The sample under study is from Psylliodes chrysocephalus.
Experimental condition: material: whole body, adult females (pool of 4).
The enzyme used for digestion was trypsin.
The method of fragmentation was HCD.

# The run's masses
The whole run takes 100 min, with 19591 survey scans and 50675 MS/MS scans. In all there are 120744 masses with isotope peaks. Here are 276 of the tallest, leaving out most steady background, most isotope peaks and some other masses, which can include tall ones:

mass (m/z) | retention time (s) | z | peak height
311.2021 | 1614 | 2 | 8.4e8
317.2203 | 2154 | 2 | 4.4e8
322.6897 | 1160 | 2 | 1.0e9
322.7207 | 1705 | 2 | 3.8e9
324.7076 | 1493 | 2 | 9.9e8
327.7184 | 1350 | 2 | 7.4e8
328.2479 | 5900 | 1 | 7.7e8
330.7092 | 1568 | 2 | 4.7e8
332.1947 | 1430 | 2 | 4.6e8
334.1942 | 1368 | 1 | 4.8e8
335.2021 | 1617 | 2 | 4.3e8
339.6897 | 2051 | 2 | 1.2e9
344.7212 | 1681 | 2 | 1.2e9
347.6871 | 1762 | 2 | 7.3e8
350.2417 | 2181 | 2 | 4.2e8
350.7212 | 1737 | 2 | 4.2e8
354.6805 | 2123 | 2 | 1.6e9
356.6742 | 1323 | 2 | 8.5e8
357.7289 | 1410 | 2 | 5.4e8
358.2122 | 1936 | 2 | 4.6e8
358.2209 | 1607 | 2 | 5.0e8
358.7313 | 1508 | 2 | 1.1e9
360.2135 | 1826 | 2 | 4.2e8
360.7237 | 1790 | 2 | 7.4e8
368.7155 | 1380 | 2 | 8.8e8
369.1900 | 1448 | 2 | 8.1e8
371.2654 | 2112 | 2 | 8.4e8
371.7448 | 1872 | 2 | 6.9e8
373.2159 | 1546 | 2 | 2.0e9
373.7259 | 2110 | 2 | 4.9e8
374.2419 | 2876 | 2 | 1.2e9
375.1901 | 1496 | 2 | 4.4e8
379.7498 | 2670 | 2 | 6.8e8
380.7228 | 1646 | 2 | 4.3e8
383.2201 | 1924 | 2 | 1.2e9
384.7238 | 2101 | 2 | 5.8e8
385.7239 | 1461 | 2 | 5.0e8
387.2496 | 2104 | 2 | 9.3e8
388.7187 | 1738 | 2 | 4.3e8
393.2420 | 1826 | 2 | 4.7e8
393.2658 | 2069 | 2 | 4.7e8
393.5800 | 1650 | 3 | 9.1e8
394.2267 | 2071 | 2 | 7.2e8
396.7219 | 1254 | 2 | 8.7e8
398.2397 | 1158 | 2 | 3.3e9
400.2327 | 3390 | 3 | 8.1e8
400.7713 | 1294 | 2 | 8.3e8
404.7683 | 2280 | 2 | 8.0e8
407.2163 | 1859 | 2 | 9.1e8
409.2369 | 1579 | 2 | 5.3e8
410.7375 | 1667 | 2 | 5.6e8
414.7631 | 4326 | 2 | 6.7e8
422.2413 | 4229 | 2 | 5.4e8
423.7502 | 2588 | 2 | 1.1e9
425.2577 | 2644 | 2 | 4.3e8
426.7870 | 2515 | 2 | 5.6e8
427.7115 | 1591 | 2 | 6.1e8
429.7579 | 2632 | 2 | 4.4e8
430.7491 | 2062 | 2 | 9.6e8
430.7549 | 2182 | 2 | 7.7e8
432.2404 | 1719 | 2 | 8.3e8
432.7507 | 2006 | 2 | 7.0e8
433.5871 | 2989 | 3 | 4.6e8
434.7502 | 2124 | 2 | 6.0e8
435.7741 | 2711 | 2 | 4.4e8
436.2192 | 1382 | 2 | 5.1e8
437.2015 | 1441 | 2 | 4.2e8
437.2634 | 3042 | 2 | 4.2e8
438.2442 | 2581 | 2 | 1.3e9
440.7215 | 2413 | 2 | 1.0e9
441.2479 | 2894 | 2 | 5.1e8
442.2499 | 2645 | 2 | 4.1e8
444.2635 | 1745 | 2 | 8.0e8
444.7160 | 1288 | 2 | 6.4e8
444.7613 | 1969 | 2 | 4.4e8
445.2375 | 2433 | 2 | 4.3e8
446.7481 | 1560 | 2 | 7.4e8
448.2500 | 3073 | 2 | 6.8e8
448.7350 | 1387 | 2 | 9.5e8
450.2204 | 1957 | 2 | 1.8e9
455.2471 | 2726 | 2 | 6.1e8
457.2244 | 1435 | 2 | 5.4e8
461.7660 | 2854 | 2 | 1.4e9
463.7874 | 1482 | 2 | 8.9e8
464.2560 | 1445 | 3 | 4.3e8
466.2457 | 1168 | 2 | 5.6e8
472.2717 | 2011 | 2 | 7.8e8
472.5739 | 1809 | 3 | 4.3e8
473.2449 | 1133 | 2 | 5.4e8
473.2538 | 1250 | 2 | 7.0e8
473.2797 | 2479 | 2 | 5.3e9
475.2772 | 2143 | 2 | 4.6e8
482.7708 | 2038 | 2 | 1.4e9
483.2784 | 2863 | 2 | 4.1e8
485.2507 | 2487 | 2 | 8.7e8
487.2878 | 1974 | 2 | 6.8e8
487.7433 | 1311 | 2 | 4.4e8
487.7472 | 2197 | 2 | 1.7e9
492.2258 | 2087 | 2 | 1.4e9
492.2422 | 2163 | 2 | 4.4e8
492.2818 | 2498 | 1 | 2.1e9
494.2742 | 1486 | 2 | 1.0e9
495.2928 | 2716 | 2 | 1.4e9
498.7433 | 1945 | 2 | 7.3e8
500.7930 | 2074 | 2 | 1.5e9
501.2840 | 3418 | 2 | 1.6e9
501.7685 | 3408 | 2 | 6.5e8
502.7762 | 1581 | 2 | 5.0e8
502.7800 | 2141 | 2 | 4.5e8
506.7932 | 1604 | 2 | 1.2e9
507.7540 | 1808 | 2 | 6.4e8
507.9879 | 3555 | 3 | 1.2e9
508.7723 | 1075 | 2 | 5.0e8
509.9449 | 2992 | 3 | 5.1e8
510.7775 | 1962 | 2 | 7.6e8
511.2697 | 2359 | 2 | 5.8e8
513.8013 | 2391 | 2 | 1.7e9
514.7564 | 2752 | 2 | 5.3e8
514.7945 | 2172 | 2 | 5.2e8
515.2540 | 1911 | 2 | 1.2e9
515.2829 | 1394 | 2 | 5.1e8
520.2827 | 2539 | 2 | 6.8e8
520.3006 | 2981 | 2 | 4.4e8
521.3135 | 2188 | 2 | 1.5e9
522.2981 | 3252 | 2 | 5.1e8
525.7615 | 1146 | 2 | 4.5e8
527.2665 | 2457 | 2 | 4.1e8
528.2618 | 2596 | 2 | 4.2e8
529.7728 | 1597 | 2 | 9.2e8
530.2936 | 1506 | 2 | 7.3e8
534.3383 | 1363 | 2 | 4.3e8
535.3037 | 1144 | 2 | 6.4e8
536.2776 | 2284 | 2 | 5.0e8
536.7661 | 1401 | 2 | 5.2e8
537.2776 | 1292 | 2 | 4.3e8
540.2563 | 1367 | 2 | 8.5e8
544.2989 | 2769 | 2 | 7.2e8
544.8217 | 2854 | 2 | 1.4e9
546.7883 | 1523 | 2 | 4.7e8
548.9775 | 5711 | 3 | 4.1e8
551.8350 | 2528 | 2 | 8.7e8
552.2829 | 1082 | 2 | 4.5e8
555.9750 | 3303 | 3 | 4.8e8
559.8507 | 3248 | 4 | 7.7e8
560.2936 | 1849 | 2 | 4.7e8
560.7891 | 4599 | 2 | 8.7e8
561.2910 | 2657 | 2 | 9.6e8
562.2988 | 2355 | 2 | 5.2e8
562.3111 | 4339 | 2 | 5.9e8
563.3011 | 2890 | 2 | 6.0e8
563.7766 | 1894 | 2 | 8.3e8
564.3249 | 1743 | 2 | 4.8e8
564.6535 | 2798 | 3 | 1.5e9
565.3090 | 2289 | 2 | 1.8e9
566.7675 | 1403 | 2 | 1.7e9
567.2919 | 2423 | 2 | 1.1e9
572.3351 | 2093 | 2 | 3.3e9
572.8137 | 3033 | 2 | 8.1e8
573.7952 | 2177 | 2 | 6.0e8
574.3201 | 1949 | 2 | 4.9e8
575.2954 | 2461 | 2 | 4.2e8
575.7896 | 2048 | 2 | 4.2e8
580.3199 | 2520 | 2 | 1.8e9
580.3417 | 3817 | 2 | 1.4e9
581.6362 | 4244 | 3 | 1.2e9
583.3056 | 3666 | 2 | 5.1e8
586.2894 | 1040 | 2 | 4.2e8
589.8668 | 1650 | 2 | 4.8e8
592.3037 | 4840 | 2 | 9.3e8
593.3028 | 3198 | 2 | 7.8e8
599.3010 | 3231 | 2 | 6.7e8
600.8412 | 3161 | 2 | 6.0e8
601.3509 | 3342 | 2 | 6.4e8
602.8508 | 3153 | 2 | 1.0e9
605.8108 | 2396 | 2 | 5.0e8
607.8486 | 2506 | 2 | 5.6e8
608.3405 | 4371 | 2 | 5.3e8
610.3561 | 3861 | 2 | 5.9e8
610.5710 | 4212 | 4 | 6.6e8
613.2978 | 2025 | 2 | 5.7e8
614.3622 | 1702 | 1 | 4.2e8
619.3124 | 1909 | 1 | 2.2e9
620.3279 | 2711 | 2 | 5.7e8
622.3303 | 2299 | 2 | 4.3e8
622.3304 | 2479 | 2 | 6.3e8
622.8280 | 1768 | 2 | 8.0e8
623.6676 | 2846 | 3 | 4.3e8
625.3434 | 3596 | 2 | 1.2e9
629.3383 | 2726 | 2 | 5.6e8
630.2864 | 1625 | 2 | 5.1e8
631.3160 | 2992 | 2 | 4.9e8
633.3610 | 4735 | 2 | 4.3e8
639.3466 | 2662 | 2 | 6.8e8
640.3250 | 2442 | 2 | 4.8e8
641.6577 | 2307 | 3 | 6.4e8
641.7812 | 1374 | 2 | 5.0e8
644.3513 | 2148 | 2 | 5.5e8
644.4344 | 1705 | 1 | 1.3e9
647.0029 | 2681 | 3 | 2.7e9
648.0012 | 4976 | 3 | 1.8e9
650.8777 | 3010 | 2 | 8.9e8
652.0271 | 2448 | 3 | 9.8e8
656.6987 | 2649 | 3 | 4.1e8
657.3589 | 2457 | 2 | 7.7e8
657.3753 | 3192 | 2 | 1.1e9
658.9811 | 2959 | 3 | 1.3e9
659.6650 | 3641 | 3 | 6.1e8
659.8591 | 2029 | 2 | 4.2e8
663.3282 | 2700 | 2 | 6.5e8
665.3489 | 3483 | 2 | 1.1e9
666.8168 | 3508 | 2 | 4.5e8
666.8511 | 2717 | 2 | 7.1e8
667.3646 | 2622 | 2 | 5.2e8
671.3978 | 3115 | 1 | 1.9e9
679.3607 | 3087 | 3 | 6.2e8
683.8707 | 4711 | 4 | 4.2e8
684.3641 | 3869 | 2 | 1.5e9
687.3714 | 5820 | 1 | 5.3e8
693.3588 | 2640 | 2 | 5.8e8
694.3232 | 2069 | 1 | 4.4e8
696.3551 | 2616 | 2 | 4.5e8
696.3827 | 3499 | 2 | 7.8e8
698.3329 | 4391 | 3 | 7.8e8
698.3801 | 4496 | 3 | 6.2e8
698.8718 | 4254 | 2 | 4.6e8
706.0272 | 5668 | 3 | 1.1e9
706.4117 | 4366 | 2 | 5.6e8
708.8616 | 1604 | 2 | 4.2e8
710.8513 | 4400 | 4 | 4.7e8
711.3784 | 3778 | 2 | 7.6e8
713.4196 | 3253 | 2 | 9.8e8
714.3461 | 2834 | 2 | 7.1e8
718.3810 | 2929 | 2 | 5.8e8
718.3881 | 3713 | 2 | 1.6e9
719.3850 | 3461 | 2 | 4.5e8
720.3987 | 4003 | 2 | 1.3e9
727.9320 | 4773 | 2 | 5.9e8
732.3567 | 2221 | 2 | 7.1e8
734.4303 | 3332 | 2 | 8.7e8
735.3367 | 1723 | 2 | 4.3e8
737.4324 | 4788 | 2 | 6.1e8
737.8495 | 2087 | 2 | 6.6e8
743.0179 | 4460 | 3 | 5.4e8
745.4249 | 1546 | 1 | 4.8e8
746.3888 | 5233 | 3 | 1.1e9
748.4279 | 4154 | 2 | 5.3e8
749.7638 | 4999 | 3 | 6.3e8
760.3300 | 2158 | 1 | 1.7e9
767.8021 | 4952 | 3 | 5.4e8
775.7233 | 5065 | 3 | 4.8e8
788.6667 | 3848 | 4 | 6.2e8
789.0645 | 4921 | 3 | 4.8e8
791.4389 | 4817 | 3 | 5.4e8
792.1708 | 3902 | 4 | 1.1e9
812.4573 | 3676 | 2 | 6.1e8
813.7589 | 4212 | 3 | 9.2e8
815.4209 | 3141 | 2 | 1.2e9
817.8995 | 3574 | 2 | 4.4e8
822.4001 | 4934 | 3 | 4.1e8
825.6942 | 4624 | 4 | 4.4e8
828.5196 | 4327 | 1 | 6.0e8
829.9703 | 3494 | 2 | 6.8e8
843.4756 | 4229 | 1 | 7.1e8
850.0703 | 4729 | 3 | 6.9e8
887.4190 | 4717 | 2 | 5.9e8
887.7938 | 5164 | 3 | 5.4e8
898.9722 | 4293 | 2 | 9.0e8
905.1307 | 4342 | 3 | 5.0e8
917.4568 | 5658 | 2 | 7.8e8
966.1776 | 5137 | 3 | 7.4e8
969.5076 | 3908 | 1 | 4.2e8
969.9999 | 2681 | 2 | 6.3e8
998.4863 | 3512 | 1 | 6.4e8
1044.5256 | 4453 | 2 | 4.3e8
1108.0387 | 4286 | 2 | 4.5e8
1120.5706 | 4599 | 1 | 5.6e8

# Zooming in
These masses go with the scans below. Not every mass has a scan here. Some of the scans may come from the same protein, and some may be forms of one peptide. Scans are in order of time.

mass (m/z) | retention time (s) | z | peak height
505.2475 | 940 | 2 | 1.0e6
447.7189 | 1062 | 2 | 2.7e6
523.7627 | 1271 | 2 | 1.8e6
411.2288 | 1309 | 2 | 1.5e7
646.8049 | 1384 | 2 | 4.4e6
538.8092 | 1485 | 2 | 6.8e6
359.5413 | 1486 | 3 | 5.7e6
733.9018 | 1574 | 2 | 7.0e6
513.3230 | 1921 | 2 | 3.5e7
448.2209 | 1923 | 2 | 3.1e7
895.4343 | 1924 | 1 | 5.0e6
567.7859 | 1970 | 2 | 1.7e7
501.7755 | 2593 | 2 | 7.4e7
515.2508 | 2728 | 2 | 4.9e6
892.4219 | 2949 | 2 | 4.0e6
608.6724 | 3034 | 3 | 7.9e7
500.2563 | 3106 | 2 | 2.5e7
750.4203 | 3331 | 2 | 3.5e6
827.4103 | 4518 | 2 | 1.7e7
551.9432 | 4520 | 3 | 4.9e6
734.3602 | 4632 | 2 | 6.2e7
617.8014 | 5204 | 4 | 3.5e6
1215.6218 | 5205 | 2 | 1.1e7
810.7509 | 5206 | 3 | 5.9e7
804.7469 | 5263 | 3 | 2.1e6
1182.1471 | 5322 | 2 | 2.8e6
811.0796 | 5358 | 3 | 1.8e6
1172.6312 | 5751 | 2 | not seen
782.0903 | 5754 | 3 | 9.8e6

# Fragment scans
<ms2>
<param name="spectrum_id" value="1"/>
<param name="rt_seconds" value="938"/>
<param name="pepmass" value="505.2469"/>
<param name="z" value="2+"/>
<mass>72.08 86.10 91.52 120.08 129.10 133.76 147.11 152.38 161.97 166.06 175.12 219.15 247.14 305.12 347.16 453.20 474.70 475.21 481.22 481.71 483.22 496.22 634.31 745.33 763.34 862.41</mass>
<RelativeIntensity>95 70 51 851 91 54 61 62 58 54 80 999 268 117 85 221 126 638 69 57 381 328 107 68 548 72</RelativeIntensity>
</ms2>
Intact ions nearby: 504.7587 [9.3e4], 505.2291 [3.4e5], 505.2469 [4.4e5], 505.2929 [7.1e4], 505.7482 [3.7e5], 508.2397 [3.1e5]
Best candidate: FVETEAGEK - moderate
Protein: Piwi (PSYICH_LOCUS14431, A0A9P0D8T4), if the peptide is right
Peak identities: a2 = 219.15, immonium F = 120.08, y7 = 763.34, b2 = 247.14, y6 = 634.31, immonium V = 72.08, y1-H2O = 129.10, y8 = 862.41, y7-H2O = 745.33, y1 = 147.11

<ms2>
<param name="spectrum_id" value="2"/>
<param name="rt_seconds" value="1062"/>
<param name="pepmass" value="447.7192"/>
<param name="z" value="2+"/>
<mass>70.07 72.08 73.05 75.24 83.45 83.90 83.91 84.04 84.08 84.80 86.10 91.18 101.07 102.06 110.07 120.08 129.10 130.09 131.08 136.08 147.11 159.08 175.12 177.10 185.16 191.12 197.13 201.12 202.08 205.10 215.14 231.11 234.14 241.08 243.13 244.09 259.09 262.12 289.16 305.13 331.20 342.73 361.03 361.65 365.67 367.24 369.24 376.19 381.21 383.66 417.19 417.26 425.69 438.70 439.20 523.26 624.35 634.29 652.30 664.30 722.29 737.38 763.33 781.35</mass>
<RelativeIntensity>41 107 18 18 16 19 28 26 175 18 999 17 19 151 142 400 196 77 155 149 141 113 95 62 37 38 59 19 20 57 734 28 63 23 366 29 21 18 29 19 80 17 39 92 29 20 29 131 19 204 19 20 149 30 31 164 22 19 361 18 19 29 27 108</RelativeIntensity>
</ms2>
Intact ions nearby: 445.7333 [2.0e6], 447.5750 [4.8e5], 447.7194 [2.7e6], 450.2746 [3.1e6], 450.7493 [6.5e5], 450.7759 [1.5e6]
Best candidate: LEEFSNR - very high
Protein: Piwi (PSYICH_LOCUS14431, A0A9P0D8T4)
Peak identities: immonium L/I = 86.10, a2 = 215.14, immonium F = 120.08, b2 = 243.13, y5 = 652.30, y4 = 523.26, immonium E = 102.06, y3 = 376.19, y6 = 781.35, y1 = 175.12, y2 = 289.16, y6-H2O = 763.33, immonium E-H2O = 84.04, internal-EE-H2O = 241.08, internal-EE = 259.09, internal-SN = 202.08, y5-H2O = 634.29

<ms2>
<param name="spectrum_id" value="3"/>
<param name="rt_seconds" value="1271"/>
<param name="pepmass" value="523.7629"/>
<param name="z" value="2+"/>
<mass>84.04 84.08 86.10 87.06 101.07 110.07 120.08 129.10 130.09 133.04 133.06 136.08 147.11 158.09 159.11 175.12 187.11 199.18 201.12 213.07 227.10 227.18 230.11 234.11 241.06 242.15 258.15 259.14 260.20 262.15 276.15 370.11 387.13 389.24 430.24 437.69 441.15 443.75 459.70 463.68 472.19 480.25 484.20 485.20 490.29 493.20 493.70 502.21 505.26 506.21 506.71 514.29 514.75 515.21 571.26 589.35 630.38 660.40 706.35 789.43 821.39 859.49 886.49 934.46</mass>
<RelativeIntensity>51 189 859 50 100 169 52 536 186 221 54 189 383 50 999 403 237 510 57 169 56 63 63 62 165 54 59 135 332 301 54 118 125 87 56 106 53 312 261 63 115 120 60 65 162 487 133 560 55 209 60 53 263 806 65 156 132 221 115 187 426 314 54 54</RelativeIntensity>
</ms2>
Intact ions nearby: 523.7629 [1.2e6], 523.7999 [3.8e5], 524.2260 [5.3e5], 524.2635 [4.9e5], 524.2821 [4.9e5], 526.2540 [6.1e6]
Best candidate: C[Carbamidomethyl]PEAVTELK - very high
Protein: Piwi (PSYICH_LOCUS14431, A0A9P0D8T4)
Peak identities: immonium L/I = 86.10, y1-H2O = 129.10, y1 = 147.11, y2 = 260.20, y8^2 = 443.75, precursor-H2O^2 = 514.75, a1 = 133.04, y6 = 660.40, immonium K-NH3 = 84.08, y7 = 789.43, y1-NH3 = 130.09, y4 = 490.29, y5 = 589.35, b3 = 387.13, y3 = 389.24, y8 = 886.49, immonium E-H2O = 84.04

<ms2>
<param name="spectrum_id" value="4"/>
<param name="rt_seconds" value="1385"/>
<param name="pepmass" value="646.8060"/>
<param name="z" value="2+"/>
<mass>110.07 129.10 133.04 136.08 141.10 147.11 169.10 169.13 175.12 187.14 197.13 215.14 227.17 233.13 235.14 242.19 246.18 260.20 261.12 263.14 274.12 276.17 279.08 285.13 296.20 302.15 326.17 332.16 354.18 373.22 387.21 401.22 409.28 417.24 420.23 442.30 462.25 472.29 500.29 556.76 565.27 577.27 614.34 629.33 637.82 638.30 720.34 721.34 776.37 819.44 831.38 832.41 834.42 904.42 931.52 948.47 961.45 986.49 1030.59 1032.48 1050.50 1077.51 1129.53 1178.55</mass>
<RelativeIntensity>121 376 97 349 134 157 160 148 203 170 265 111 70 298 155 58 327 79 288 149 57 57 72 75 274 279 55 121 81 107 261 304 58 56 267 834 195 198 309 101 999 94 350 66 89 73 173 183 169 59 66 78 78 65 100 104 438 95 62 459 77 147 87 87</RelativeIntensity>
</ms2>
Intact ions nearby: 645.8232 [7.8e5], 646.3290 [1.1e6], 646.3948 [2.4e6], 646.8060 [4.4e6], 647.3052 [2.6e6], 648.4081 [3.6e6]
Best candidate: YPAGQQADWTR - very high
Protein: Piwi (PSYICH_LOCUS14431, A0A9P0D8T4)
Peak identities: y10^2 = 565.27, y9 = 1032.48, y8 = 961.45, immonium Y = 136.08, a2 = 233.13, b2 = 261.12, y1 = 175.12, y3 = 462.25, y6 = 776.37, b3 = 332.16, y10-NH3^2 = 556.76, y4 = 577.27, y10 = 1129.53, internal-PAGQ = 354.18, precursor-NH3^2 = 638.30, y7 = 904.42, y2 = 276.17

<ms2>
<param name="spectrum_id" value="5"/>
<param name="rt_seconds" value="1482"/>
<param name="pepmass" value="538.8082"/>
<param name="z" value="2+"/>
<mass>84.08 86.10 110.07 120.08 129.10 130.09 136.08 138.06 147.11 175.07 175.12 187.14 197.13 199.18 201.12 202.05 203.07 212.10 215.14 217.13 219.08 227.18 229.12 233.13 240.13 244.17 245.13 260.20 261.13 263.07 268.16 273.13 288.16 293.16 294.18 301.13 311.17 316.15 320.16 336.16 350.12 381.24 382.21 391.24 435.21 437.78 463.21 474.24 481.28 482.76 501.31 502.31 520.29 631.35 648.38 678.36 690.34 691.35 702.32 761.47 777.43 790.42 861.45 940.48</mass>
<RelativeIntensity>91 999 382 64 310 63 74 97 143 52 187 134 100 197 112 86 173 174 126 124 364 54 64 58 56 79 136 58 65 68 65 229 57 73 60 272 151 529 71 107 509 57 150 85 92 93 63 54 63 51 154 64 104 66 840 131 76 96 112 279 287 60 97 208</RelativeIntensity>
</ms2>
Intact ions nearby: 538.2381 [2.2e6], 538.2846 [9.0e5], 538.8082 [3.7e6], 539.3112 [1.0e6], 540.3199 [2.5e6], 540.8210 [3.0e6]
Best candidate: SDLIFTRPK - very high
Protein: Piwi (PSYICH_LOCUS14431, A0A9P0D8T4)
Peak identities: immonium L/I = 86.10, y5 = 648.38, b3 = 316.15, y1-H2O = 129.10, y6 = 761.47, b2 = 203.07, y4 = 501.31, y1 = 147.11, y7^2 = 437.78, immonium K-NH3 = 84.08, y2 = 244.17, immonium F = 120.08, y1-NH3 = 130.09, a3 = 288.16, y6^2 = 381.24, a2 = 175.07

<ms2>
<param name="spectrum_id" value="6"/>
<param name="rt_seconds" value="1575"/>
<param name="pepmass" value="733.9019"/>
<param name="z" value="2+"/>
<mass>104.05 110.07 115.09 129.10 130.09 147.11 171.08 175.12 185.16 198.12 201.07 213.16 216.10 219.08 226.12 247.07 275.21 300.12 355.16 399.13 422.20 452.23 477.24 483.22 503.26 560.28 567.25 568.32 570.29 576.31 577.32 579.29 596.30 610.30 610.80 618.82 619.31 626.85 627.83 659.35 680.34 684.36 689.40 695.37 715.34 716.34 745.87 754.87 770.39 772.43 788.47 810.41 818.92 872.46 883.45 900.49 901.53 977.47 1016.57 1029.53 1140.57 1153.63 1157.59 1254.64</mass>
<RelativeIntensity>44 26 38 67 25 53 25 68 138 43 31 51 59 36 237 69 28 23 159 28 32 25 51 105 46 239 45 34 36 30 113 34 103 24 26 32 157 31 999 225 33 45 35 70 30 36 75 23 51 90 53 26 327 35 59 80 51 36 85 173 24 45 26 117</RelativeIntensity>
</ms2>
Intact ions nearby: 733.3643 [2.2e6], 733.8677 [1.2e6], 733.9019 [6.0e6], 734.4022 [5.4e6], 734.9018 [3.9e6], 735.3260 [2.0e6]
Best candidate: VLPQEQIVGGNNAK - very high
Protein: Piwi (PSYICH_LOCUS14431, A0A9P0D8T4)
Peak identities: y12^2 = 627.83, y6 = 560.28, internal-PQ = 226.12, y7 = 659.35, y10 = 1029.53, internal-PQE = 355.16, y12-NH3^2 = 619.31, a2 = 185.16, y12 = 1254.64, internal-PQEQ = 483.22, internal-PQEQI = 596.30, y8 = 772.43, y9 = 900.49, b6 = 695.37, y1-H2O = 129.10, y9-NH3 = 883.45, y1 = 147.11, b2 = 213.16, y5 = 503.26, y13^2 = 684.36, internal-PQ-CO = 198.12, y11-H2O^2 = 570.29, y12-H2O^2 = 618.82, y11 = 1157.59, y1-NH3 = 130.09, y11-NH3 = 1140.57

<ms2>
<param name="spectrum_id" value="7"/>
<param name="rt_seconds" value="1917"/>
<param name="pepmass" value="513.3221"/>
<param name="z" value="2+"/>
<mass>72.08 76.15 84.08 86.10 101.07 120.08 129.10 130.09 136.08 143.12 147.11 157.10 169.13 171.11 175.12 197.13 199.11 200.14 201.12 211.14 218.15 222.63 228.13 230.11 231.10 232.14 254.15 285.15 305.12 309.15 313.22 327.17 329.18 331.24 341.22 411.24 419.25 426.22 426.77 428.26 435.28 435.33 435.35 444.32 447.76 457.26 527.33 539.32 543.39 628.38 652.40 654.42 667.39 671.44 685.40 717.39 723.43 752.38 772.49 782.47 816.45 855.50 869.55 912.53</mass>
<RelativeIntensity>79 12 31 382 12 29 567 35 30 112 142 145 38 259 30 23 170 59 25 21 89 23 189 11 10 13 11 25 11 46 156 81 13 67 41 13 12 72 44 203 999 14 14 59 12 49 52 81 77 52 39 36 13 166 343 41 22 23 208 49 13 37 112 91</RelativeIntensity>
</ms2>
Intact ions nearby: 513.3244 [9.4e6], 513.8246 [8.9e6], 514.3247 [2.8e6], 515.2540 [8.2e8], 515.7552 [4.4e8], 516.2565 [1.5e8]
Best candidate: GVPTQVILAK - very high
Protein: Piwi (PSYICH_LOCUS14431, A0A9P0D8T4)
Peak identities: y8^2 = 435.28, a2 = 129.10, immonium L/I = 86.10, internal-PT-CO = 171.11, y7 = 772.49, internal-QV = 228.13, internal-PT = 199.11, y6 = 671.44, y3-H2O = 313.22, b2 = 157.10, y1 = 147.11, y8 = 869.55, y2 = 218.15, internal-PTQVI = 539.32, internal-PTQ = 327.17, immonium V = 72.08, y5 = 543.39, y3 = 331.24, y4 = 444.32, y2-H2O = 200.14, internal-PTQ-H2O = 309.15, y8-NH3^2 = 426.77, internal-QVI = 341.22, internal-PTQVIL = 652.40, internal-VP-CO = 169.13, y6-NH3 = 654.42, y1-NH3 = 130.09, immonium K-NH3 = 84.08, y2-NH3 = 201.12, internal-VP = 197.13, internal-TQV = 329.18, immonium Q = 101.07, b3 = 254.15, internal-TQ = 230.11

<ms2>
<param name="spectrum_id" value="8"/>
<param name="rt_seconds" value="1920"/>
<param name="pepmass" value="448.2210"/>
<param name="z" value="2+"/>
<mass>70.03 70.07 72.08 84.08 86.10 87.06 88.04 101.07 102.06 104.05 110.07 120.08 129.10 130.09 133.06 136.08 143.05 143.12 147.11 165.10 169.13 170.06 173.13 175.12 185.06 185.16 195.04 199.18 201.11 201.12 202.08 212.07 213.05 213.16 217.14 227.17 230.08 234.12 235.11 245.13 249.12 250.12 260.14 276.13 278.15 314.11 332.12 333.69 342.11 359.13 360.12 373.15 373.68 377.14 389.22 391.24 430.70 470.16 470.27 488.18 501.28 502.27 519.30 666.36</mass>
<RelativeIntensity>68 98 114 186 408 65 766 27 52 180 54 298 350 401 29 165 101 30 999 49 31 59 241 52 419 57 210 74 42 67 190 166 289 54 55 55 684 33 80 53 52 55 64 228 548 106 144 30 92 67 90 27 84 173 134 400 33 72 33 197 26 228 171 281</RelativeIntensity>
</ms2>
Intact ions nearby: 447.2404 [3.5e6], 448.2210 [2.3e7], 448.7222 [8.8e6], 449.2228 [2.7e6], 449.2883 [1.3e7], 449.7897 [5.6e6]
Best candidate: DNFQLMK - very high
Protein: Piwi (PSYICH_LOCUS14431, A0A9P0D8T4)
Peak identities: y1 = 147.11, a1 = 88.04, b2 = 230.08, y2 = 278.15, immonium L/I = 86.10, y1-NH3 = 130.09, y3 = 391.24, y1-H2O = 129.10, immonium F = 120.08, b2-NH3 = 213.05, y5 = 666.36, internal-FQ = 276.13, y4-NH3 = 502.27, b4-NH3 = 488.18, a2 = 202.08, immonium K-NH3 = 84.08, immonium M = 104.05, b3 = 377.14, y4 = 519.30, b2-H2O = 212.07, internal-FQL = 389.22, b3-NH3 = 360.12, b3-H2O = 359.13, immonium N = 87.06, y2-H2O = 260.14, internal-LM-CO = 217.14, internal-LM = 245.13, y5^2 = 333.69, immonium Q = 101.07, y4-H2O = 501.28

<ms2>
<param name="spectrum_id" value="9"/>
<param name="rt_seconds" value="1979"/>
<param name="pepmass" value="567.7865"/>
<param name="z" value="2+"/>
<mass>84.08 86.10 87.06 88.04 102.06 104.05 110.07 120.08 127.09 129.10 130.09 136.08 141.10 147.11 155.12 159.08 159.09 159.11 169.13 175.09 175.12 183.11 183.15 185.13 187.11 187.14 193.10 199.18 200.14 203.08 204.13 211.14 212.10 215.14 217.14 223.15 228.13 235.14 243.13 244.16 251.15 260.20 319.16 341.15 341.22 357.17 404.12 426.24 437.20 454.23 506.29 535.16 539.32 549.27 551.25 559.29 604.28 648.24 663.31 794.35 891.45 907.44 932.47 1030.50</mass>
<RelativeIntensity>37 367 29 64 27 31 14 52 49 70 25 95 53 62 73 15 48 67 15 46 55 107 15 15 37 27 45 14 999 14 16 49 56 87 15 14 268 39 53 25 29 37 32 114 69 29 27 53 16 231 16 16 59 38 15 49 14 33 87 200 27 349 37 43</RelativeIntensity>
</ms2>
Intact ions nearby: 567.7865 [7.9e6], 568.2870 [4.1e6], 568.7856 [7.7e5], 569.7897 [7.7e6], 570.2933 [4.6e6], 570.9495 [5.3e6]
Best candidate: NILMNC[Carbamidomethyl]ELK - very high
Protein: Piwi (PSYICH_LOCUS14431, A0A9P0D8T4)
Peak identities: a2 = 200.14, immonium L/I = 86.10, y7 = 907.44, b2 = 228.13, y6 = 794.35, internal-EL-CO = 215.14, y5 = 663.31, y1-H2O = 129.10, b3 = 341.22, y1 = 147.11, internal-EL = 243.13, y4 = 549.27, y2 = 260.20, immonium K-NH3 = 84.08, immonium M = 104.05, a1 = 87.06, internal-NC[Carbamidomethyl]E = 404.12, immonium E = 102.06, y1-NH3 = 130.09, internal-MNC[Carbamidomethyl]E = 535.16

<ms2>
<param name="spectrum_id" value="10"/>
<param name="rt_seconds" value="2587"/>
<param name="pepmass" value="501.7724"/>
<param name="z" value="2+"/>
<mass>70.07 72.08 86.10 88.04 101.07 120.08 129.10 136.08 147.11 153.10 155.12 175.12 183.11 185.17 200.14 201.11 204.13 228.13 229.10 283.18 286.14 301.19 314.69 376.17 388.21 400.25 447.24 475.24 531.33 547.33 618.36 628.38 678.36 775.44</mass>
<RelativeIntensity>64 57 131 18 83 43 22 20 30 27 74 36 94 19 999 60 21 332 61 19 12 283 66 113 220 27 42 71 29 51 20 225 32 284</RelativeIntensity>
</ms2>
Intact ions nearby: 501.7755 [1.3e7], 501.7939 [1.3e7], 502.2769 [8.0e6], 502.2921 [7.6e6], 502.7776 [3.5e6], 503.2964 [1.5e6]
Best candidate: NLPMFVPGK - high
Protein: Piwi (PSYICH_LOCUS14431, A0A9P0D8T4)
Peak identities: a2 = 200.14, b2 = 228.13, y3 = 301.19, y7^2 = 388.21, immonium L/I = 86.10, internal-PMF = 376.17, internal-PMFV = 475.24, immonium P = 70.07, internal-PM = 229.10, internal-PM-CO = 201.11, immonium V = 72.08, y5 = 547.33, immonium F = 120.08, y6 = 678.36, y1 = 147.11, y4 = 400.25, y1-H2O = 129.10, y2 = 204.13, y3-H2O = 283.18

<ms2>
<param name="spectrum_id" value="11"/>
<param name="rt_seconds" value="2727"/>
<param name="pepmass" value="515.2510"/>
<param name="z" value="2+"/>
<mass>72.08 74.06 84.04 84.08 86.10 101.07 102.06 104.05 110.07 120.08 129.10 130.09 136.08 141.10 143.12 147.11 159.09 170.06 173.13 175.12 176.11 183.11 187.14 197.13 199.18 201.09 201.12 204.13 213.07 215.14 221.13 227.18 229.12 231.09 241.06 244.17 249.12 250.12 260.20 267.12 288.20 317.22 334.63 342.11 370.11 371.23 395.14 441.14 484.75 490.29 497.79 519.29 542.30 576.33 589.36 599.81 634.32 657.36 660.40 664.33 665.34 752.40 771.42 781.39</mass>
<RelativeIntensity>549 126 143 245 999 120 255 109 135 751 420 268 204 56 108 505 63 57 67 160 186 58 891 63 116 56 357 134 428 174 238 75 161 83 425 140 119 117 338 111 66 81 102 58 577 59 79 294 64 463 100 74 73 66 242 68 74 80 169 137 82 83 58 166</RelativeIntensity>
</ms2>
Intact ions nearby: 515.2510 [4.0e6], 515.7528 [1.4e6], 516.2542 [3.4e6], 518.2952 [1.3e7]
Against scan 3, this peptide measures about 17.02 Da lighter. Recurring here: scan 3's y1, y2, y4, y5 and y6. Shifted by that mass: that scan's b3 to 370.11.
Best candidate: C[Pyro-carbamidomethyl]PEAVTELK - moderate
Protein: Piwi (PSYICH_LOCUS14431, A0A9P0D8T4), if the peptide is right
Peak identities: immonium L/I = 86.10, b3 = 370.11, immonium V = 72.08, y1 = 147.11, y4 = 490.29, a2 = 213.07, b2 = 241.06, y1-H2O = 129.10, internal-VT = 201.12, y2 = 260.20, b4 = 441.14, y1-NH3 = 130.09, immonium E = 102.06, immonium K-NH3 = 84.08, y5 = 589.36, y6 = 660.40, immonium E-H2O = 84.04, immonium T = 74.06, internal-VT-CO = 173.13, y3-H2O = 371.23, internal-VT-H2O = 183.11, a3 = 342.11, internal-EA = 201.09

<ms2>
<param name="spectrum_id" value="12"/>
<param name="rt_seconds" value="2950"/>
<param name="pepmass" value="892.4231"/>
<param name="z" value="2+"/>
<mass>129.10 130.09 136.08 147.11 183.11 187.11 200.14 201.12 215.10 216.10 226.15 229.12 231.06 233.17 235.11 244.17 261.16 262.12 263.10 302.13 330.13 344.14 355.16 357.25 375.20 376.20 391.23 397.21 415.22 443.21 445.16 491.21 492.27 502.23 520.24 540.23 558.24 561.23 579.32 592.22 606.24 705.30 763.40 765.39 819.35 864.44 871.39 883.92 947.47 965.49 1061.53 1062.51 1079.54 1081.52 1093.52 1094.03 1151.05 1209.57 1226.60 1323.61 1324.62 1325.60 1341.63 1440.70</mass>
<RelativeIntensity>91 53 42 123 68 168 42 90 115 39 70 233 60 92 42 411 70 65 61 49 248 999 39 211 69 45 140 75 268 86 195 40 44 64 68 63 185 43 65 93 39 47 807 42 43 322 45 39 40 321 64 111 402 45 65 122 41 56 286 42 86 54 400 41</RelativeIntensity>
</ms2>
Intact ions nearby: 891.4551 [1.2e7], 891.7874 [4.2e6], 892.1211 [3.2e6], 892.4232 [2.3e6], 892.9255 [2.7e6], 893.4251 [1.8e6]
Best candidate: IDDVDFNTTPSSTFPK - very high
Protein: Piwi (PSYICH_LOCUS14431, A0A9P0D8T4)
Peak identities: b3 = 344.14, y7 = 763.40, y2 = 244.17, y10 = 1079.54, y12 = 1341.63, y8 = 864.44, y9 = 965.49, y11 = 1226.60, a4 = 415.22, internal-DDV = 330.13, b2 = 229.12, internal-DDVD = 445.16, b5 = 558.24, internal-DV-CO = 187.11, y3 = 391.23, y1 = 147.11, internal-DV = 215.10, y10-NH3 = 1062.51, y1-H2O = 129.10, a2 = 201.12, b4 = 443.21, y2-H2O = 226.15, internal-PSSTF = 520.24, internal-FN = 262.12, y10-H2O = 1061.53, b5-H2O = 540.23, internal-DF = 263.10, internal-DD = 231.06, y11-NH3 = 1209.57, y1-NH3 = 130.09, b6 = 705.30, b7 = 819.35, y12-H2O = 1323.61, internal-DF-CO = 235.11, y13 = 1440.70, y9-H2O = 947.47, internal-NT = 216.10

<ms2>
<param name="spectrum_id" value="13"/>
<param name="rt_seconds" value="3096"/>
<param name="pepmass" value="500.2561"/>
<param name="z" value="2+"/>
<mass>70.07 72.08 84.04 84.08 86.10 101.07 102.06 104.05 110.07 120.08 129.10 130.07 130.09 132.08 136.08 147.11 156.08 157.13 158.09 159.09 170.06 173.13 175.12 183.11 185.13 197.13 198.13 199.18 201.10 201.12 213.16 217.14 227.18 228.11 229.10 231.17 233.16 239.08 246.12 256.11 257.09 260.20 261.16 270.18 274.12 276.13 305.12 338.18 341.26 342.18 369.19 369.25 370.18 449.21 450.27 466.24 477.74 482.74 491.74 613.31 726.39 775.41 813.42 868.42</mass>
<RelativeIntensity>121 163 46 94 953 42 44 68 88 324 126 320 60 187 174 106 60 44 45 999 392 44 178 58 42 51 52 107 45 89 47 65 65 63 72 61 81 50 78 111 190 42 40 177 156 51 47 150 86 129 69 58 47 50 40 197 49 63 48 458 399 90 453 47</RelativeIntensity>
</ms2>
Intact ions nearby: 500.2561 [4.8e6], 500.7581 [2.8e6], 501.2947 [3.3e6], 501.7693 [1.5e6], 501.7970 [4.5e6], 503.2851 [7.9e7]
Best candidate: WSLFQYR - very high
Protein: Piwi (PSYICH_LOCUS14431, A0A9P0D8T4)
Peak identities: immonium W = 159.09, immonium L/I = 86.10, y4 = 613.31, y6 = 813.42, y5 = 726.39, immonium F = 120.08, y3 = 466.24, y1 = 175.12, immonium Y = 136.08, b2 = 274.12, y2 = 338.18, b2-H2O = 256.11, internal-SL = 201.12, a2 = 246.12, b3-H2O = 369.19, internal-SL-H2O = 183.11, internal-FQ = 276.13, y3-NH3 = 449.21, precursor-NH3^2 = 491.74, immonium Q-NH3 = 84.04, y1-NH3 = 158.09, internal-SL-CO = 173.13, immonium Q = 101.07

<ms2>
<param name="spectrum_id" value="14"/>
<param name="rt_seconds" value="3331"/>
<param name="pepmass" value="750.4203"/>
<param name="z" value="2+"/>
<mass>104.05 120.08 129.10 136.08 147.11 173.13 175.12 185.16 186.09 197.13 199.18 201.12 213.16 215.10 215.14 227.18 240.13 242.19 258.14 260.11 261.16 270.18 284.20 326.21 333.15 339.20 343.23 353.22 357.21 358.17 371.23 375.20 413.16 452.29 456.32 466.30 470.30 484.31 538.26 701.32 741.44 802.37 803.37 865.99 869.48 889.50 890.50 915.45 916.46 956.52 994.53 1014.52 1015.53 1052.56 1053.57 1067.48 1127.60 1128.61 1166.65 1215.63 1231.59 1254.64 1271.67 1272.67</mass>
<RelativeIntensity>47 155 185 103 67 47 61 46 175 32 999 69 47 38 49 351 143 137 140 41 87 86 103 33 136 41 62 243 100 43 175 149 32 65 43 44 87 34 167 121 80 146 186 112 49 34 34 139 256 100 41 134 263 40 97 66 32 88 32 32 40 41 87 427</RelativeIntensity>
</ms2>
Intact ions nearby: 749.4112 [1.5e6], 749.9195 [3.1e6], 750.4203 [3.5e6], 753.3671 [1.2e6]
Best candidate: IIGSIVLTYYNNK selected as M+2 - very high
Protein: Piwi (PSYICH_LOCUS14431, A0A9P0D8T4)
Peak identities: a2 = 199.18, b2 = 227.18, y8 13C = 1015.53, y7 13C = 916.46, b4-H2O = 353.22, y6 13C = 803.37, y1-H2O = 129.10, b4 = 371.23, y4 = 538.26, y3 = 375.20, y6 = 802.37, internal-IGS-H2O = 240.13, internal-IGS = 258.14, y7 = 915.45, y8 = 1014.52, y5 = 701.32, immonium Y = 136.08, b3 = 284.20, internal-GSIV = 357.21, y2 = 261.16, internal-SI = 201.12, y1 = 147.11, a4 = 343.23, internal-LT = 215.14, internal-SI-CO = 173.13, internal-IV = 213.16, internal-IV-CO = 185.16, b5-H2O = 466.30, y3-NH3 = 358.17, a5 = 456.32, y11-NH3 = 1254.64, b5 = 484.31, y9 = 1127.60, internal-LT-H2O = 197.13

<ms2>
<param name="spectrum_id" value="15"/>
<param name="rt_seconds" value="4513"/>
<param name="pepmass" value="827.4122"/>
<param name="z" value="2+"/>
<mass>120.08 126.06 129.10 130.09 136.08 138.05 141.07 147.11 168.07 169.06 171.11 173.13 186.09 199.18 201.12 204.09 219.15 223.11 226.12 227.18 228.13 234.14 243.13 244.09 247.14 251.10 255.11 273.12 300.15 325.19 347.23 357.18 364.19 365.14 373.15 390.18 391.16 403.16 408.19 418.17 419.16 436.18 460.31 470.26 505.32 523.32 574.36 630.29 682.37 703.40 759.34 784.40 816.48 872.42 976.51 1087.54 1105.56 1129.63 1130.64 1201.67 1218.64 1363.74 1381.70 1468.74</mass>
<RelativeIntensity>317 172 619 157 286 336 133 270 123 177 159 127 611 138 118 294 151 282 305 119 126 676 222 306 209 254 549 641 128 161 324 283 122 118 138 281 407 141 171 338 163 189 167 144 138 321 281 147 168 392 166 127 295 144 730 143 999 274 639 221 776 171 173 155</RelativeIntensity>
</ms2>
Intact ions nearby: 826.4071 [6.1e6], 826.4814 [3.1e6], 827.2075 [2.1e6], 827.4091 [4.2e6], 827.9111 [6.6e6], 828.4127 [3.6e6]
Best candidate: ANSYLEC[Carbamidomethyl]IENLISK - very high
Protein: Piwi (PSYICH_LOCUS14431, A0A9P0D8T4)
Peak identities: y9 = 1105.56, y10 = 1218.64, y8 = 976.51, y2 = 234.14, b3 = 273.12, y1-H2O = 129.10, b2 = 186.09, b3-H2O = 255.11, y6 = 703.40, b4-H2O = 418.17, y3 = 347.23, internal-EN = 244.09, y7 = 816.48, immonium Y = 136.08, internal-IEN = 357.18, internal-SY-CO = 223.11, y5 = 574.36, y1 = 147.11, internal-SY = 251.10, internal-LE = 243.13, b4 = 436.18, b2-NH3 = 169.06, y11 = 1381.70, a4 = 408.19, y4 = 460.31, b4-NH3 = 419.16, y1-NH3 = 130.09, y12 = 1468.74, internal-IENL = 470.26, y9-H2O = 1087.54, internal-LEC[Carbamidomethyl] = 403.16, internal-LI-CO = 199.18, internal-IS-CO = 173.13, internal-NL = 228.13, internal-SYL = 364.19, internal-LI = 227.18, internal-NSY = 365.14, internal-IS = 201.12

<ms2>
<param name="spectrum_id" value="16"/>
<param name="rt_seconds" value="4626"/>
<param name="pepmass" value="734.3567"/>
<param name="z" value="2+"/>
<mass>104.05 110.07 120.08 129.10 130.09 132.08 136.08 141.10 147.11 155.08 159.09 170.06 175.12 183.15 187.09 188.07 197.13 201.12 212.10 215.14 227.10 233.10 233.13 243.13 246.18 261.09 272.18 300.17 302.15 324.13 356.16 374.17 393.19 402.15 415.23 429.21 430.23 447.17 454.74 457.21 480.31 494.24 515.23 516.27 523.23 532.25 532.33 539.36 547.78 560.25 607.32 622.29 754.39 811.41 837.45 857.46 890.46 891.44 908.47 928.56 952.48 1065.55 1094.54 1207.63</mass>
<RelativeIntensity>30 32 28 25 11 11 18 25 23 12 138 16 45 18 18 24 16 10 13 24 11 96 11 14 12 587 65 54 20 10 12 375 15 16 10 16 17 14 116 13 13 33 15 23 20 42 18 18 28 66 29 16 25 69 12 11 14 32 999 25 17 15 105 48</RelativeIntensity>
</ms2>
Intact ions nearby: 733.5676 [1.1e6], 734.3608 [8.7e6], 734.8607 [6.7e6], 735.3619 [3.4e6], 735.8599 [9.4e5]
Best candidate: MELWPGFLTSMR - very high
Protein: Piwi (PSYICH_LOCUS14431, A0A9P0D8T4)
Peak identities: y8 = 908.47, b2 = 261.09, b3 = 374.17, immonium W = 159.09, y8^2 = 454.74, y9 = 1094.54, a2 = 233.10, y7 = 811.41, b4 = 560.25, internal-LW-CO = 272.18, internal-LW = 300.17, y10 = 1207.63, y1 = 175.12, y4 = 494.24, y8-NH3 = 891.44, immonium M = 104.05, y5 = 607.32, y9^2 = 547.78, immonium F = 120.08, y6 = 754.39, internal-LT = 215.14, internal-PGF = 302.15, internal-ELW = 429.21, internal-LT-H2O = 197.13, y3 = 393.19, y8-H2O = 890.46, internal-EL = 243.13, b3-H2O = 356.16, internal-PG = 155.08, internal-PGFL = 415.23

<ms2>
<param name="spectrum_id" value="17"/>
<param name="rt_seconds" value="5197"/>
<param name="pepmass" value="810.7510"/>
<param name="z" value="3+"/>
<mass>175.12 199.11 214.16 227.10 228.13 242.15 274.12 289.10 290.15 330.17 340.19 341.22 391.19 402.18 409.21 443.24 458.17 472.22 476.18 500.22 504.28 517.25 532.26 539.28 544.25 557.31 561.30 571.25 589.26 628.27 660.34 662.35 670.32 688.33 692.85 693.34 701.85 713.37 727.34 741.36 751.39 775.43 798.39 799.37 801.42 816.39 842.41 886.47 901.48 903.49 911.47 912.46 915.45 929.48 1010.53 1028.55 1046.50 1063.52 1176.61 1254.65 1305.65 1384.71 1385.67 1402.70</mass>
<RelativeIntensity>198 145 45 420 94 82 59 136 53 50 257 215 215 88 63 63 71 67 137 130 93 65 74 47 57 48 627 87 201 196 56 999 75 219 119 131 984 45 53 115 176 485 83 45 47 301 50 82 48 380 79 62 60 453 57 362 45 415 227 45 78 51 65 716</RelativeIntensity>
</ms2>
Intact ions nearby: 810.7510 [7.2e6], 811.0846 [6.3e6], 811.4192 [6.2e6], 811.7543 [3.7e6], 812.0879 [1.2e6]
Best candidate: AGMSEIVQLVPELC[Carbamidomethyl]QLTGLTDR - very high
Protein: Piwi (PSYICH_LOCUS14431, A0A9P0D8T4)
Peak identities: y6 = 662.35, y12^2 = 701.85, y12 = 1402.70, y5 = 561.30, y7 = 775.43, b9 = 929.48, internal-PE = 227.10, y9 = 1063.52, y8 = 903.49, b10 = 1028.55, b8 = 816.39, internal-PEL = 340.19, y10 = 1176.61, b7 = 688.33, y3 = 391.19, internal-IVQ = 341.22, b6 = 589.26, y1 = 175.12, internal-PELC[Carbamidomethyl]Q = 628.27, y13^2 = 751.39, internal-PE-CO = 199.11, b5 = 476.18, internal-C[Carbamidomethyl]Q = 289.10, y12-NH3^2 = 693.34, internal-PELC[Carbamidomethyl] = 500.22, y12-H2O^2 = 692.85, internal-PELC[Carbamidomethyl]QL = 741.36, internal-VQ = 228.13, y4 = 504.28, internal-LC[Carbamidomethyl]Q = 402.18, b6-H2O = 571.25, y8-NH3 = 886.47, internal-QL = 242.15, b9-H2O = 911.47, y11 = 1305.65, b7-H2O = 670.32, y9^2 = 532.26, b5-H2O = 458.17, y12-NH3 = 1385.67, y8-H2O^2 = 443.24, b9-NH3 = 912.46, internal-LC[Carbamidomethyl] = 274.12, b10-H2O = 1010.53, a7 = 660.34, y2 = 290.15, internal-SEI = 330.17, a9 = 901.48, b8-NH3 = 799.37, internal-QL-CO = 214.16, b12 = 1254.65, y9-NH3 = 1046.50

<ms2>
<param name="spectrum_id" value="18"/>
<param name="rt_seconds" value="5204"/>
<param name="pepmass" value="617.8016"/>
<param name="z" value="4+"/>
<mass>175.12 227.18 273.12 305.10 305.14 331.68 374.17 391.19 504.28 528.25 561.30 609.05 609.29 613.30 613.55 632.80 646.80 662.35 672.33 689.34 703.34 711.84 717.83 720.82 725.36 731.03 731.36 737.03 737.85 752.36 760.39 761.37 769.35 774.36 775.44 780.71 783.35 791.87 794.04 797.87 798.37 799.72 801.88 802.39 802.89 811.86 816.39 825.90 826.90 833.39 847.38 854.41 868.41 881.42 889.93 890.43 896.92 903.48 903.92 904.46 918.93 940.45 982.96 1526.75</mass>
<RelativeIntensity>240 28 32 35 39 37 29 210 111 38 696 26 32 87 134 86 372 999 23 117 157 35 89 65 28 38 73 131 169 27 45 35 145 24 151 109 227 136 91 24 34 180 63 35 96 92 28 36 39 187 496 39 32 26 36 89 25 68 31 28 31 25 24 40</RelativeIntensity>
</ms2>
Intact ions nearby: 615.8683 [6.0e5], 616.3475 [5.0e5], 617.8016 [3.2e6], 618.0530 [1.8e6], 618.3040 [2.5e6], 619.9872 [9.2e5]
Best candidate: AGMSEIVQLVPELC[Carbamidomethyl]QLTGLTDR plus a calcium ion in place of two protons (+37.947 Da), site not determined - low
Protein: Piwi (PSYICH_LOCUS14431, A0A9P0D8T4), if the peptide is right
Peak identities: y6 = 662.35, y5 = 561.30, y1 = 175.12, y3 = 391.19, y7 = 775.44, precursor-NH3^4 = 613.55, y4 = 504.28, precursor-H2O^4 = 613.30, y8 = 903.48, y12^2 = 720.82, y14^2 = 826.90, y6^2 = 331.68, b8-H2O = 798.37, y2-NH3 = 273.12, y3-NH3 = 374.17, b8 = 816.39, y16^2 = 940.45

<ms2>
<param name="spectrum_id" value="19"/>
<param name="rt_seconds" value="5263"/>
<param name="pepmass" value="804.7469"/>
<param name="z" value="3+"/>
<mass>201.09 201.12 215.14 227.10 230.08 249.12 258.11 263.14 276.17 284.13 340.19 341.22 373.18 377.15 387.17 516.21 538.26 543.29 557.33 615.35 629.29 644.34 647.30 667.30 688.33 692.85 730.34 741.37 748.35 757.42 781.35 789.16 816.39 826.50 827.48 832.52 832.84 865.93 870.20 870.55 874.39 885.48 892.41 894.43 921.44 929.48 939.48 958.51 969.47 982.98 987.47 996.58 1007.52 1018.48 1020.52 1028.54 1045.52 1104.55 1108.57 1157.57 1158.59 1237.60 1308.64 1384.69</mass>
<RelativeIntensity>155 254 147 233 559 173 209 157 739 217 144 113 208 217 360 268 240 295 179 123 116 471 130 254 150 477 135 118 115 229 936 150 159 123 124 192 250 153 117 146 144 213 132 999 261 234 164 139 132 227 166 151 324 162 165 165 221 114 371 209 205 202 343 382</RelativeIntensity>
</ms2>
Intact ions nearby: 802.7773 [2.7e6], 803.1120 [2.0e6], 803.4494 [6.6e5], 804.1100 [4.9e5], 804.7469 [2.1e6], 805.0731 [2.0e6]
Relative to scan 17, the neutral mass is about 18.01 Da lighter. Recurring here: that scan's b7, b8, b9 and b10. Moved by the same mass: scan 17's y3 to 373.18, y5 to 543.29, y6 to 644.34, y7 to 757.42, y8 to 885.48.
Best candidate: AGMSEIVQLVPELC[Carbamidomethyl]QLTGLTD[Dehydrated]R - moderate; alternatively AGMSEIVQLVPELC[Carbamidomethyl]QLTGLT[Dehydrated]DR - very low
These differ only in where the modification sits.
Protein: Piwi (PSYICH_LOCUS14431, A0A9P0D8T4)
Peak identities (top candidate): y12^2 = 692.85, y6 = 644.34, y12 = 1384.69, b11-NH3 = 1108.57, y5 = 543.29, b9 = 929.48, y7 = 757.42, y9 = 1045.52, y8 = 885.48, y3 = 373.18, y10 = 1158.59, b12-NH3 = 1237.60, b10 = 1028.54, b8 = 816.39, y5-H2O^2 = 263.14, b7 = 688.33, internal-PEL = 340.19, internal-IVQ = 341.22

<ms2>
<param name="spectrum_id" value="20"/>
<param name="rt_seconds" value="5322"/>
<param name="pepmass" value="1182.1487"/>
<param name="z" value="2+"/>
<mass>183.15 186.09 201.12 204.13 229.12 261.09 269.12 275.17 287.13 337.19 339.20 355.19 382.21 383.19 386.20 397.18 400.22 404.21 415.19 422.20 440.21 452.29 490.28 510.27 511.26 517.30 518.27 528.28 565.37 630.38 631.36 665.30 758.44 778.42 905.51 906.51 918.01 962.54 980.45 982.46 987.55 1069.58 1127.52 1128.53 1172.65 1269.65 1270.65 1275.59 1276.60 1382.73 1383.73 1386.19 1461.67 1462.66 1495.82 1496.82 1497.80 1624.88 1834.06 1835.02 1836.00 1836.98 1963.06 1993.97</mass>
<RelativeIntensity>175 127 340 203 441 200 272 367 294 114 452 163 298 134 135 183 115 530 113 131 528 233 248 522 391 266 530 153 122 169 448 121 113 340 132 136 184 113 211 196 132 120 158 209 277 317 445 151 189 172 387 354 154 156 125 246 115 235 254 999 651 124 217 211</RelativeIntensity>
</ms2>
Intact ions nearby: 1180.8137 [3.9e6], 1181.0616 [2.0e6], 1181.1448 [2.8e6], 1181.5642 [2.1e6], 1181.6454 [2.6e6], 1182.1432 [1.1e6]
Best candidate: QGTIGAPIQLLSN[Deamidated]YFQLIEAGK selected as M+1 - low; alternatively QGTIGAPIQ[Deamidated]LLSNYFQLIEAGK selected as M+1 - low
Protein: Piwi (PSYICH_LOCUS14431, A0A9P0D8T4)
Peak identities (top candidate): y16 = 1835.02, y4 = 404.21, b5-NH3 = 440.21, b6-H2O = 510.27, internal-PIQ = 339.20, y11 = 1270.65, b6-NH3 = 511.26, y12 = 1383.73, y3 = 275.17, internal-LS = 201.12, b4-H2O = 382.21, b3 = 287.13, precursor-H2O^2 = 1172.65, b3-H2O = 269.12, y5 = 517.30, y13 = 1496.82, y14 = 1624.88, internal-PIQL = 452.29, y18 = 1963.06, y2 = 204.13, y16^2 = 918.01, y6 = 630.38, b6 = 528.28, y8 13C = 906.51, y4-H2O = 386.20, b4-NH3 = 383.19, y8 = 905.51, b2 = 186.09, internal-PIQLL = 565.37, b4 = 400.22, y7 = 758.44, b10-NH3 = 962.54

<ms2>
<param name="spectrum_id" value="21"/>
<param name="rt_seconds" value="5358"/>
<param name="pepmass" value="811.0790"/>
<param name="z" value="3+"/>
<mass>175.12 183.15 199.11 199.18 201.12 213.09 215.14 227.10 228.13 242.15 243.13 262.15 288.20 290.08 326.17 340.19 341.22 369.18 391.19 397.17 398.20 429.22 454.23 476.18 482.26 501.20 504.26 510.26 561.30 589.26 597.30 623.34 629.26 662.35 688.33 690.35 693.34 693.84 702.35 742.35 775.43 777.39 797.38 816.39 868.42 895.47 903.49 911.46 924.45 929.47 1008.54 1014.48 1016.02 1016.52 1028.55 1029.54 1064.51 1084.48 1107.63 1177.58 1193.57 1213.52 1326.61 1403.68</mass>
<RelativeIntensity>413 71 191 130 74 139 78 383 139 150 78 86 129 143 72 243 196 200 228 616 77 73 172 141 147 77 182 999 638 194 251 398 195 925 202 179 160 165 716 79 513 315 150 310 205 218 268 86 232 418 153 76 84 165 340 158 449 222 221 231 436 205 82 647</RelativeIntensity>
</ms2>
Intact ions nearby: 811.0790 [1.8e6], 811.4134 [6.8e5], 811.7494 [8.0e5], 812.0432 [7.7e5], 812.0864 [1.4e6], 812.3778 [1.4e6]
Compared with scan 17, the neutral mass is about 0.98 Da heavier. Recurring here: that scan's b8, b9, b10, y1, y3, y5, y6 and y7. Moved by the same mass, divided by the ion's charge: scan 17's y9 to 1064.51, y10 to 1177.58, y12 to 1403.68, y12^2 to 702.35.
Best candidate: AGMSEIVQLVPELC[Carbamidomethyl]Q[Deamidated]LTGLTDR - very high
Protein: Piwi (PSYICH_LOCUS14431, A0A9P0D8T4)
Peak identities: y6 = 662.35, y12^2 = 702.35, y12 = 1403.68, y5 = 561.30, y7 = 775.43, y9 = 1064.51, b9 = 929.47, y1 = 175.12, internal-PE = 227.10, b10 = 1028.55, b8 = 816.39, internal-PEL = 340.19, y10 = 1177.58, y3 = 391.19, b7 = 688.33, internal-IVQ = 341.22, internal-PELC[Carbamidomethyl]Q[Deamidated] = 629.26, b6 = 589.26, internal-PE-CO = 199.11, y12-NH3^2 = 693.84, y12-H2O^2 = 693.34, internal-QL = 242.15, internal-C[Carbamidomethyl]Q[Deamidated] = 290.08, b5 = 476.18, internal-VQ = 228.13, b9-H2O = 911.46, internal-PELC[Carbamidomethyl]Q[Deamidated]L = 742.35, internal-LT = 215.14, internal-EI = 243.13, internal-VPE = 326.17

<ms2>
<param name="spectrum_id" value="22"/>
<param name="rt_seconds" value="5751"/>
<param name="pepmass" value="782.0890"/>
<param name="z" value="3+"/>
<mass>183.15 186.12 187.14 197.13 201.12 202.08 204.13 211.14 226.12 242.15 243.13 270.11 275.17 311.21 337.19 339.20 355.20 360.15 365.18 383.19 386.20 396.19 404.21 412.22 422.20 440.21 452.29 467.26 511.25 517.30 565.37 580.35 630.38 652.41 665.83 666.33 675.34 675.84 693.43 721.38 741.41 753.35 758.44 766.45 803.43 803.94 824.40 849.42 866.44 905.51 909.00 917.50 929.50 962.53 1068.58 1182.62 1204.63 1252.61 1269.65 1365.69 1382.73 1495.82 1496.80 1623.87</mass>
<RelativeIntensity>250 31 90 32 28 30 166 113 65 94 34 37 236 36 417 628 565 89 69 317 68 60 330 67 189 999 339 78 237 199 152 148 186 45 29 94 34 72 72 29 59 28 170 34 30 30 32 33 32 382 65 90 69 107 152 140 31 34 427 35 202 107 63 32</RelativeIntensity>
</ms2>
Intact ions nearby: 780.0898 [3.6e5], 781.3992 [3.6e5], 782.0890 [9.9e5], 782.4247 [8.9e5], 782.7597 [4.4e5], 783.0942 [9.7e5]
Best candidate: [Gln->pyro-Glu]-QGTIGAPIQLLSNYFQLIEAGK - very high
Protein: Piwi (PSYICH_LOCUS14431, A0A9P0D8T4)
Peak identities: b5 = 440.21, internal-PIQ = 339.20, a4 = 355.20, y11 = 1269.65, y8 = 905.51, internal-PIQL = 452.29, y4 = 404.21, b4 = 383.19, internal-PI-CO = 183.15, b6 = 511.25, y3 = 275.17, y12 = 1382.73, y5 = 517.30, b5-H2O = 422.20, y6 = 630.38, y7 = 758.44, y2 = 204.13, internal-PIQLL = 565.37, y9 = 1068.58, y10 = 1182.62, internal-PI = 211.14, b10 = 962.53, y13 = 1495.82, internal-IQ = 242.15, y16^2 = 917.50, b4-H2O = 365.18, y4-H2O = 386.20, a5 = 412.22, internal-GAP = 226.12, y16-NH3^2 = 909.00, y7-NH3 = 741.41, b3 = 270.11, internal-IE = 243.13, y11-NH3 = 1252.61, y14 = 1623.87, y2-H2O = 186.12, internal-SN = 202.08, y14-H2O^2 = 803.43, b8 = 721.38, internal-LS = 201.12

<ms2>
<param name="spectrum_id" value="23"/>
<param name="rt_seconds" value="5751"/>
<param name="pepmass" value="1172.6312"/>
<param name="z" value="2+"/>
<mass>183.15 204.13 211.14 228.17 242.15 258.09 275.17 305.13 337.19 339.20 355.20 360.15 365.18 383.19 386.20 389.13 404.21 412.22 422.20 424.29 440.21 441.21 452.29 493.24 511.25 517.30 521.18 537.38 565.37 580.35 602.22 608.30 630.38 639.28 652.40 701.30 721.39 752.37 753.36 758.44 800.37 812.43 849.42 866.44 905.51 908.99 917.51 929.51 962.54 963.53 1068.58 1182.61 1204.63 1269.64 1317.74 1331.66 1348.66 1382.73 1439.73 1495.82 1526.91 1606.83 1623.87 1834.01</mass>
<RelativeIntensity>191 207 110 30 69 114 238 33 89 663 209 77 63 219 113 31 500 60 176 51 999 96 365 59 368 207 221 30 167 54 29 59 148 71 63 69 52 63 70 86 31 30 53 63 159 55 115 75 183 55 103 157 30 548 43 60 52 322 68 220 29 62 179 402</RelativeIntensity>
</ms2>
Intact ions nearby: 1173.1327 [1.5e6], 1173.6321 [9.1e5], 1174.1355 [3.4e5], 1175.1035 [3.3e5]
The same neutral mass as scan 22, in a different charge state and at about the same time. The peaks in common include scan 22's y8, y9, y10, y11, y12, y13, y14 and y16^2.
Best candidate: [Gln->pyro-Glu]-QGTIGAPIQLLSNYFQLIEAGK - very high
Protein: Piwi (PSYICH_LOCUS14431, A0A9P0D8T4)
Peak identities: b5 = 440.21, internal-PIQ = 339.20, y11 = 1269.64, y4 = 404.21, y16 = 1834.01, b6 = 511.25, internal-PIQL = 452.29, y12 = 1382.73, y3 = 275.17, y13 = 1495.82, b4 = 383.19, a4 = 355.20, y2 = 204.13, y5 = 517.30, internal-PI-CO = 183.15, b10 = 962.54, y14 = 1623.87, b5-H2O = 422.20, internal-PIQLL = 565.37, y8 = 905.51, y10 = 1182.61, y6 = 630.38, y16^2 = 917.51, y4-H2O = 386.20, internal-PI = 211.14, y9 = 1068.58, y7 = 758.44, internal-IQ = 242.15, b4-H2O = 365.18, internal-PIQLLS = 652.40, y14-NH3 = 1606.83, a5 = 412.22, b6-H2O = 493.24, b7 = 608.30, y16-NH3^2 = 908.99, b8 = 721.39, y14^2 = 812.43

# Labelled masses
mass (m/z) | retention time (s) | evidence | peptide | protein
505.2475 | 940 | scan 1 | FVETEAGEK (uncertain) | Piwi (A0A9P0D8T4), if the peptide is right
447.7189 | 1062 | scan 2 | LEEFSNR | Piwi (A0A9P0D8T4)
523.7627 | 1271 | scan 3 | C[Carbamidomethyl]PEAVTELK | Piwi (A0A9P0D8T4)
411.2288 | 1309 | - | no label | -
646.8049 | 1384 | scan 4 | YPAGQQADWTR | Piwi (A0A9P0D8T4)
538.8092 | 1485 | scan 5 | SDLIFTRPK | Piwi (A0A9P0D8T4)
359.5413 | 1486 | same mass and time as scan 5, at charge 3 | SDLIFTRPK | Piwi (A0A9P0D8T4)
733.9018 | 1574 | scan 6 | VLPQEQIVGGNNAK | Piwi (A0A9P0D8T4)
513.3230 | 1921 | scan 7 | GVPTQVILAK | Piwi (A0A9P0D8T4)
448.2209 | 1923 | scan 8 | DNFQLMK | Piwi (A0A9P0D8T4)
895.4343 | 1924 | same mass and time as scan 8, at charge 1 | DNFQLMK | Piwi (A0A9P0D8T4)
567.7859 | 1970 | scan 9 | NILMNC[Carbamidomethyl]ELK | Piwi (A0A9P0D8T4)
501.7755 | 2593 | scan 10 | NLPMFVPGK | Piwi (A0A9P0D8T4)
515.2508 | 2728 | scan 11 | C[Pyro-carbamidomethyl]PEAVTELK (uncertain) | Piwi (A0A9P0D8T4), if the peptide is right
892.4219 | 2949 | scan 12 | IDDVDFNTTPSSTFPK | Piwi (A0A9P0D8T4)
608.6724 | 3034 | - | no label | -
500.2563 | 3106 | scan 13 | WSLFQYR | Piwi (A0A9P0D8T4)
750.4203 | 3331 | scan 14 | IIGSIVLTYYNNK selected as M+2 | Piwi (A0A9P0D8T4)
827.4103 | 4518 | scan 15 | ANSYLEC[Carbamidomethyl]IENLISK | Piwi (A0A9P0D8T4)
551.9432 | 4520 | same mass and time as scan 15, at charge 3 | ANSYLEC[Carbamidomethyl]IENLISK | Piwi (A0A9P0D8T4)
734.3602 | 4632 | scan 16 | MELWPGFLTSMR | Piwi (A0A9P0D8T4)
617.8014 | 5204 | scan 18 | AGMSEIVQLVPELC[Carbamidomethyl]QLTGLTDR and a calcium ion in place of two protons (+37.947 Da), position not fixed by the fragments (only a guess) | Piwi (A0A9P0D8T4), if the peptide is right
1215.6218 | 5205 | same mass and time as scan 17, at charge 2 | AGMSEIVQLVPELC[Carbamidomethyl]QLTGLTDR | Piwi (A0A9P0D8T4)
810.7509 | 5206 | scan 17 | AGMSEIVQLVPELC[Carbamidomethyl]QLTGLTDR | Piwi (A0A9P0D8T4)
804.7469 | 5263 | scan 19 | AGMSEIVQLVPELC[Carbamidomethyl]QLTGLTD[Dehydrated]R (site uncertain) | Piwi (A0A9P0D8T4)
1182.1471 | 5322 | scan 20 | QGTIGAPIQLLSN[Deamidated]YFQLIEAGK selected as M+1 (uncertain) | Piwi (A0A9P0D8T4)
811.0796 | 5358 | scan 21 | AGMSEIVQLVPELC[Carbamidomethyl]Q[Deamidated]LTGLTDR | Piwi (A0A9P0D8T4)
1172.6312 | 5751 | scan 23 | [Gln->pyro-Glu]-QGTIGAPIQLLSNYFQLIEAGK | Piwi (A0A9P0D8T4)
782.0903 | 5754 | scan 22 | [Gln->pyro-Glu]-QGTIGAPIQLLSNYFQLIEAGK | Piwi (A0A9P0D8T4)

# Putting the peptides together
- Scans 2, 3, 4, 5, 6, 7, 8, 9, 10, 12, 13, 14, 15, 16, 17, 19, 20, 21, 22 and 23: 16 peptides of Piwi (PSYICH_LOCUS14431, A0A9P0D8T4). These scans cover residues 134-142, 148-176, 289-300, 305-313, 342-354, 358-373, 412-433, 436-442, 459-465, 469-477, 494-518, 522-530, 577-590 and 620-629 of its 897 residues. Scans 1, 11 and 18 may belong here too.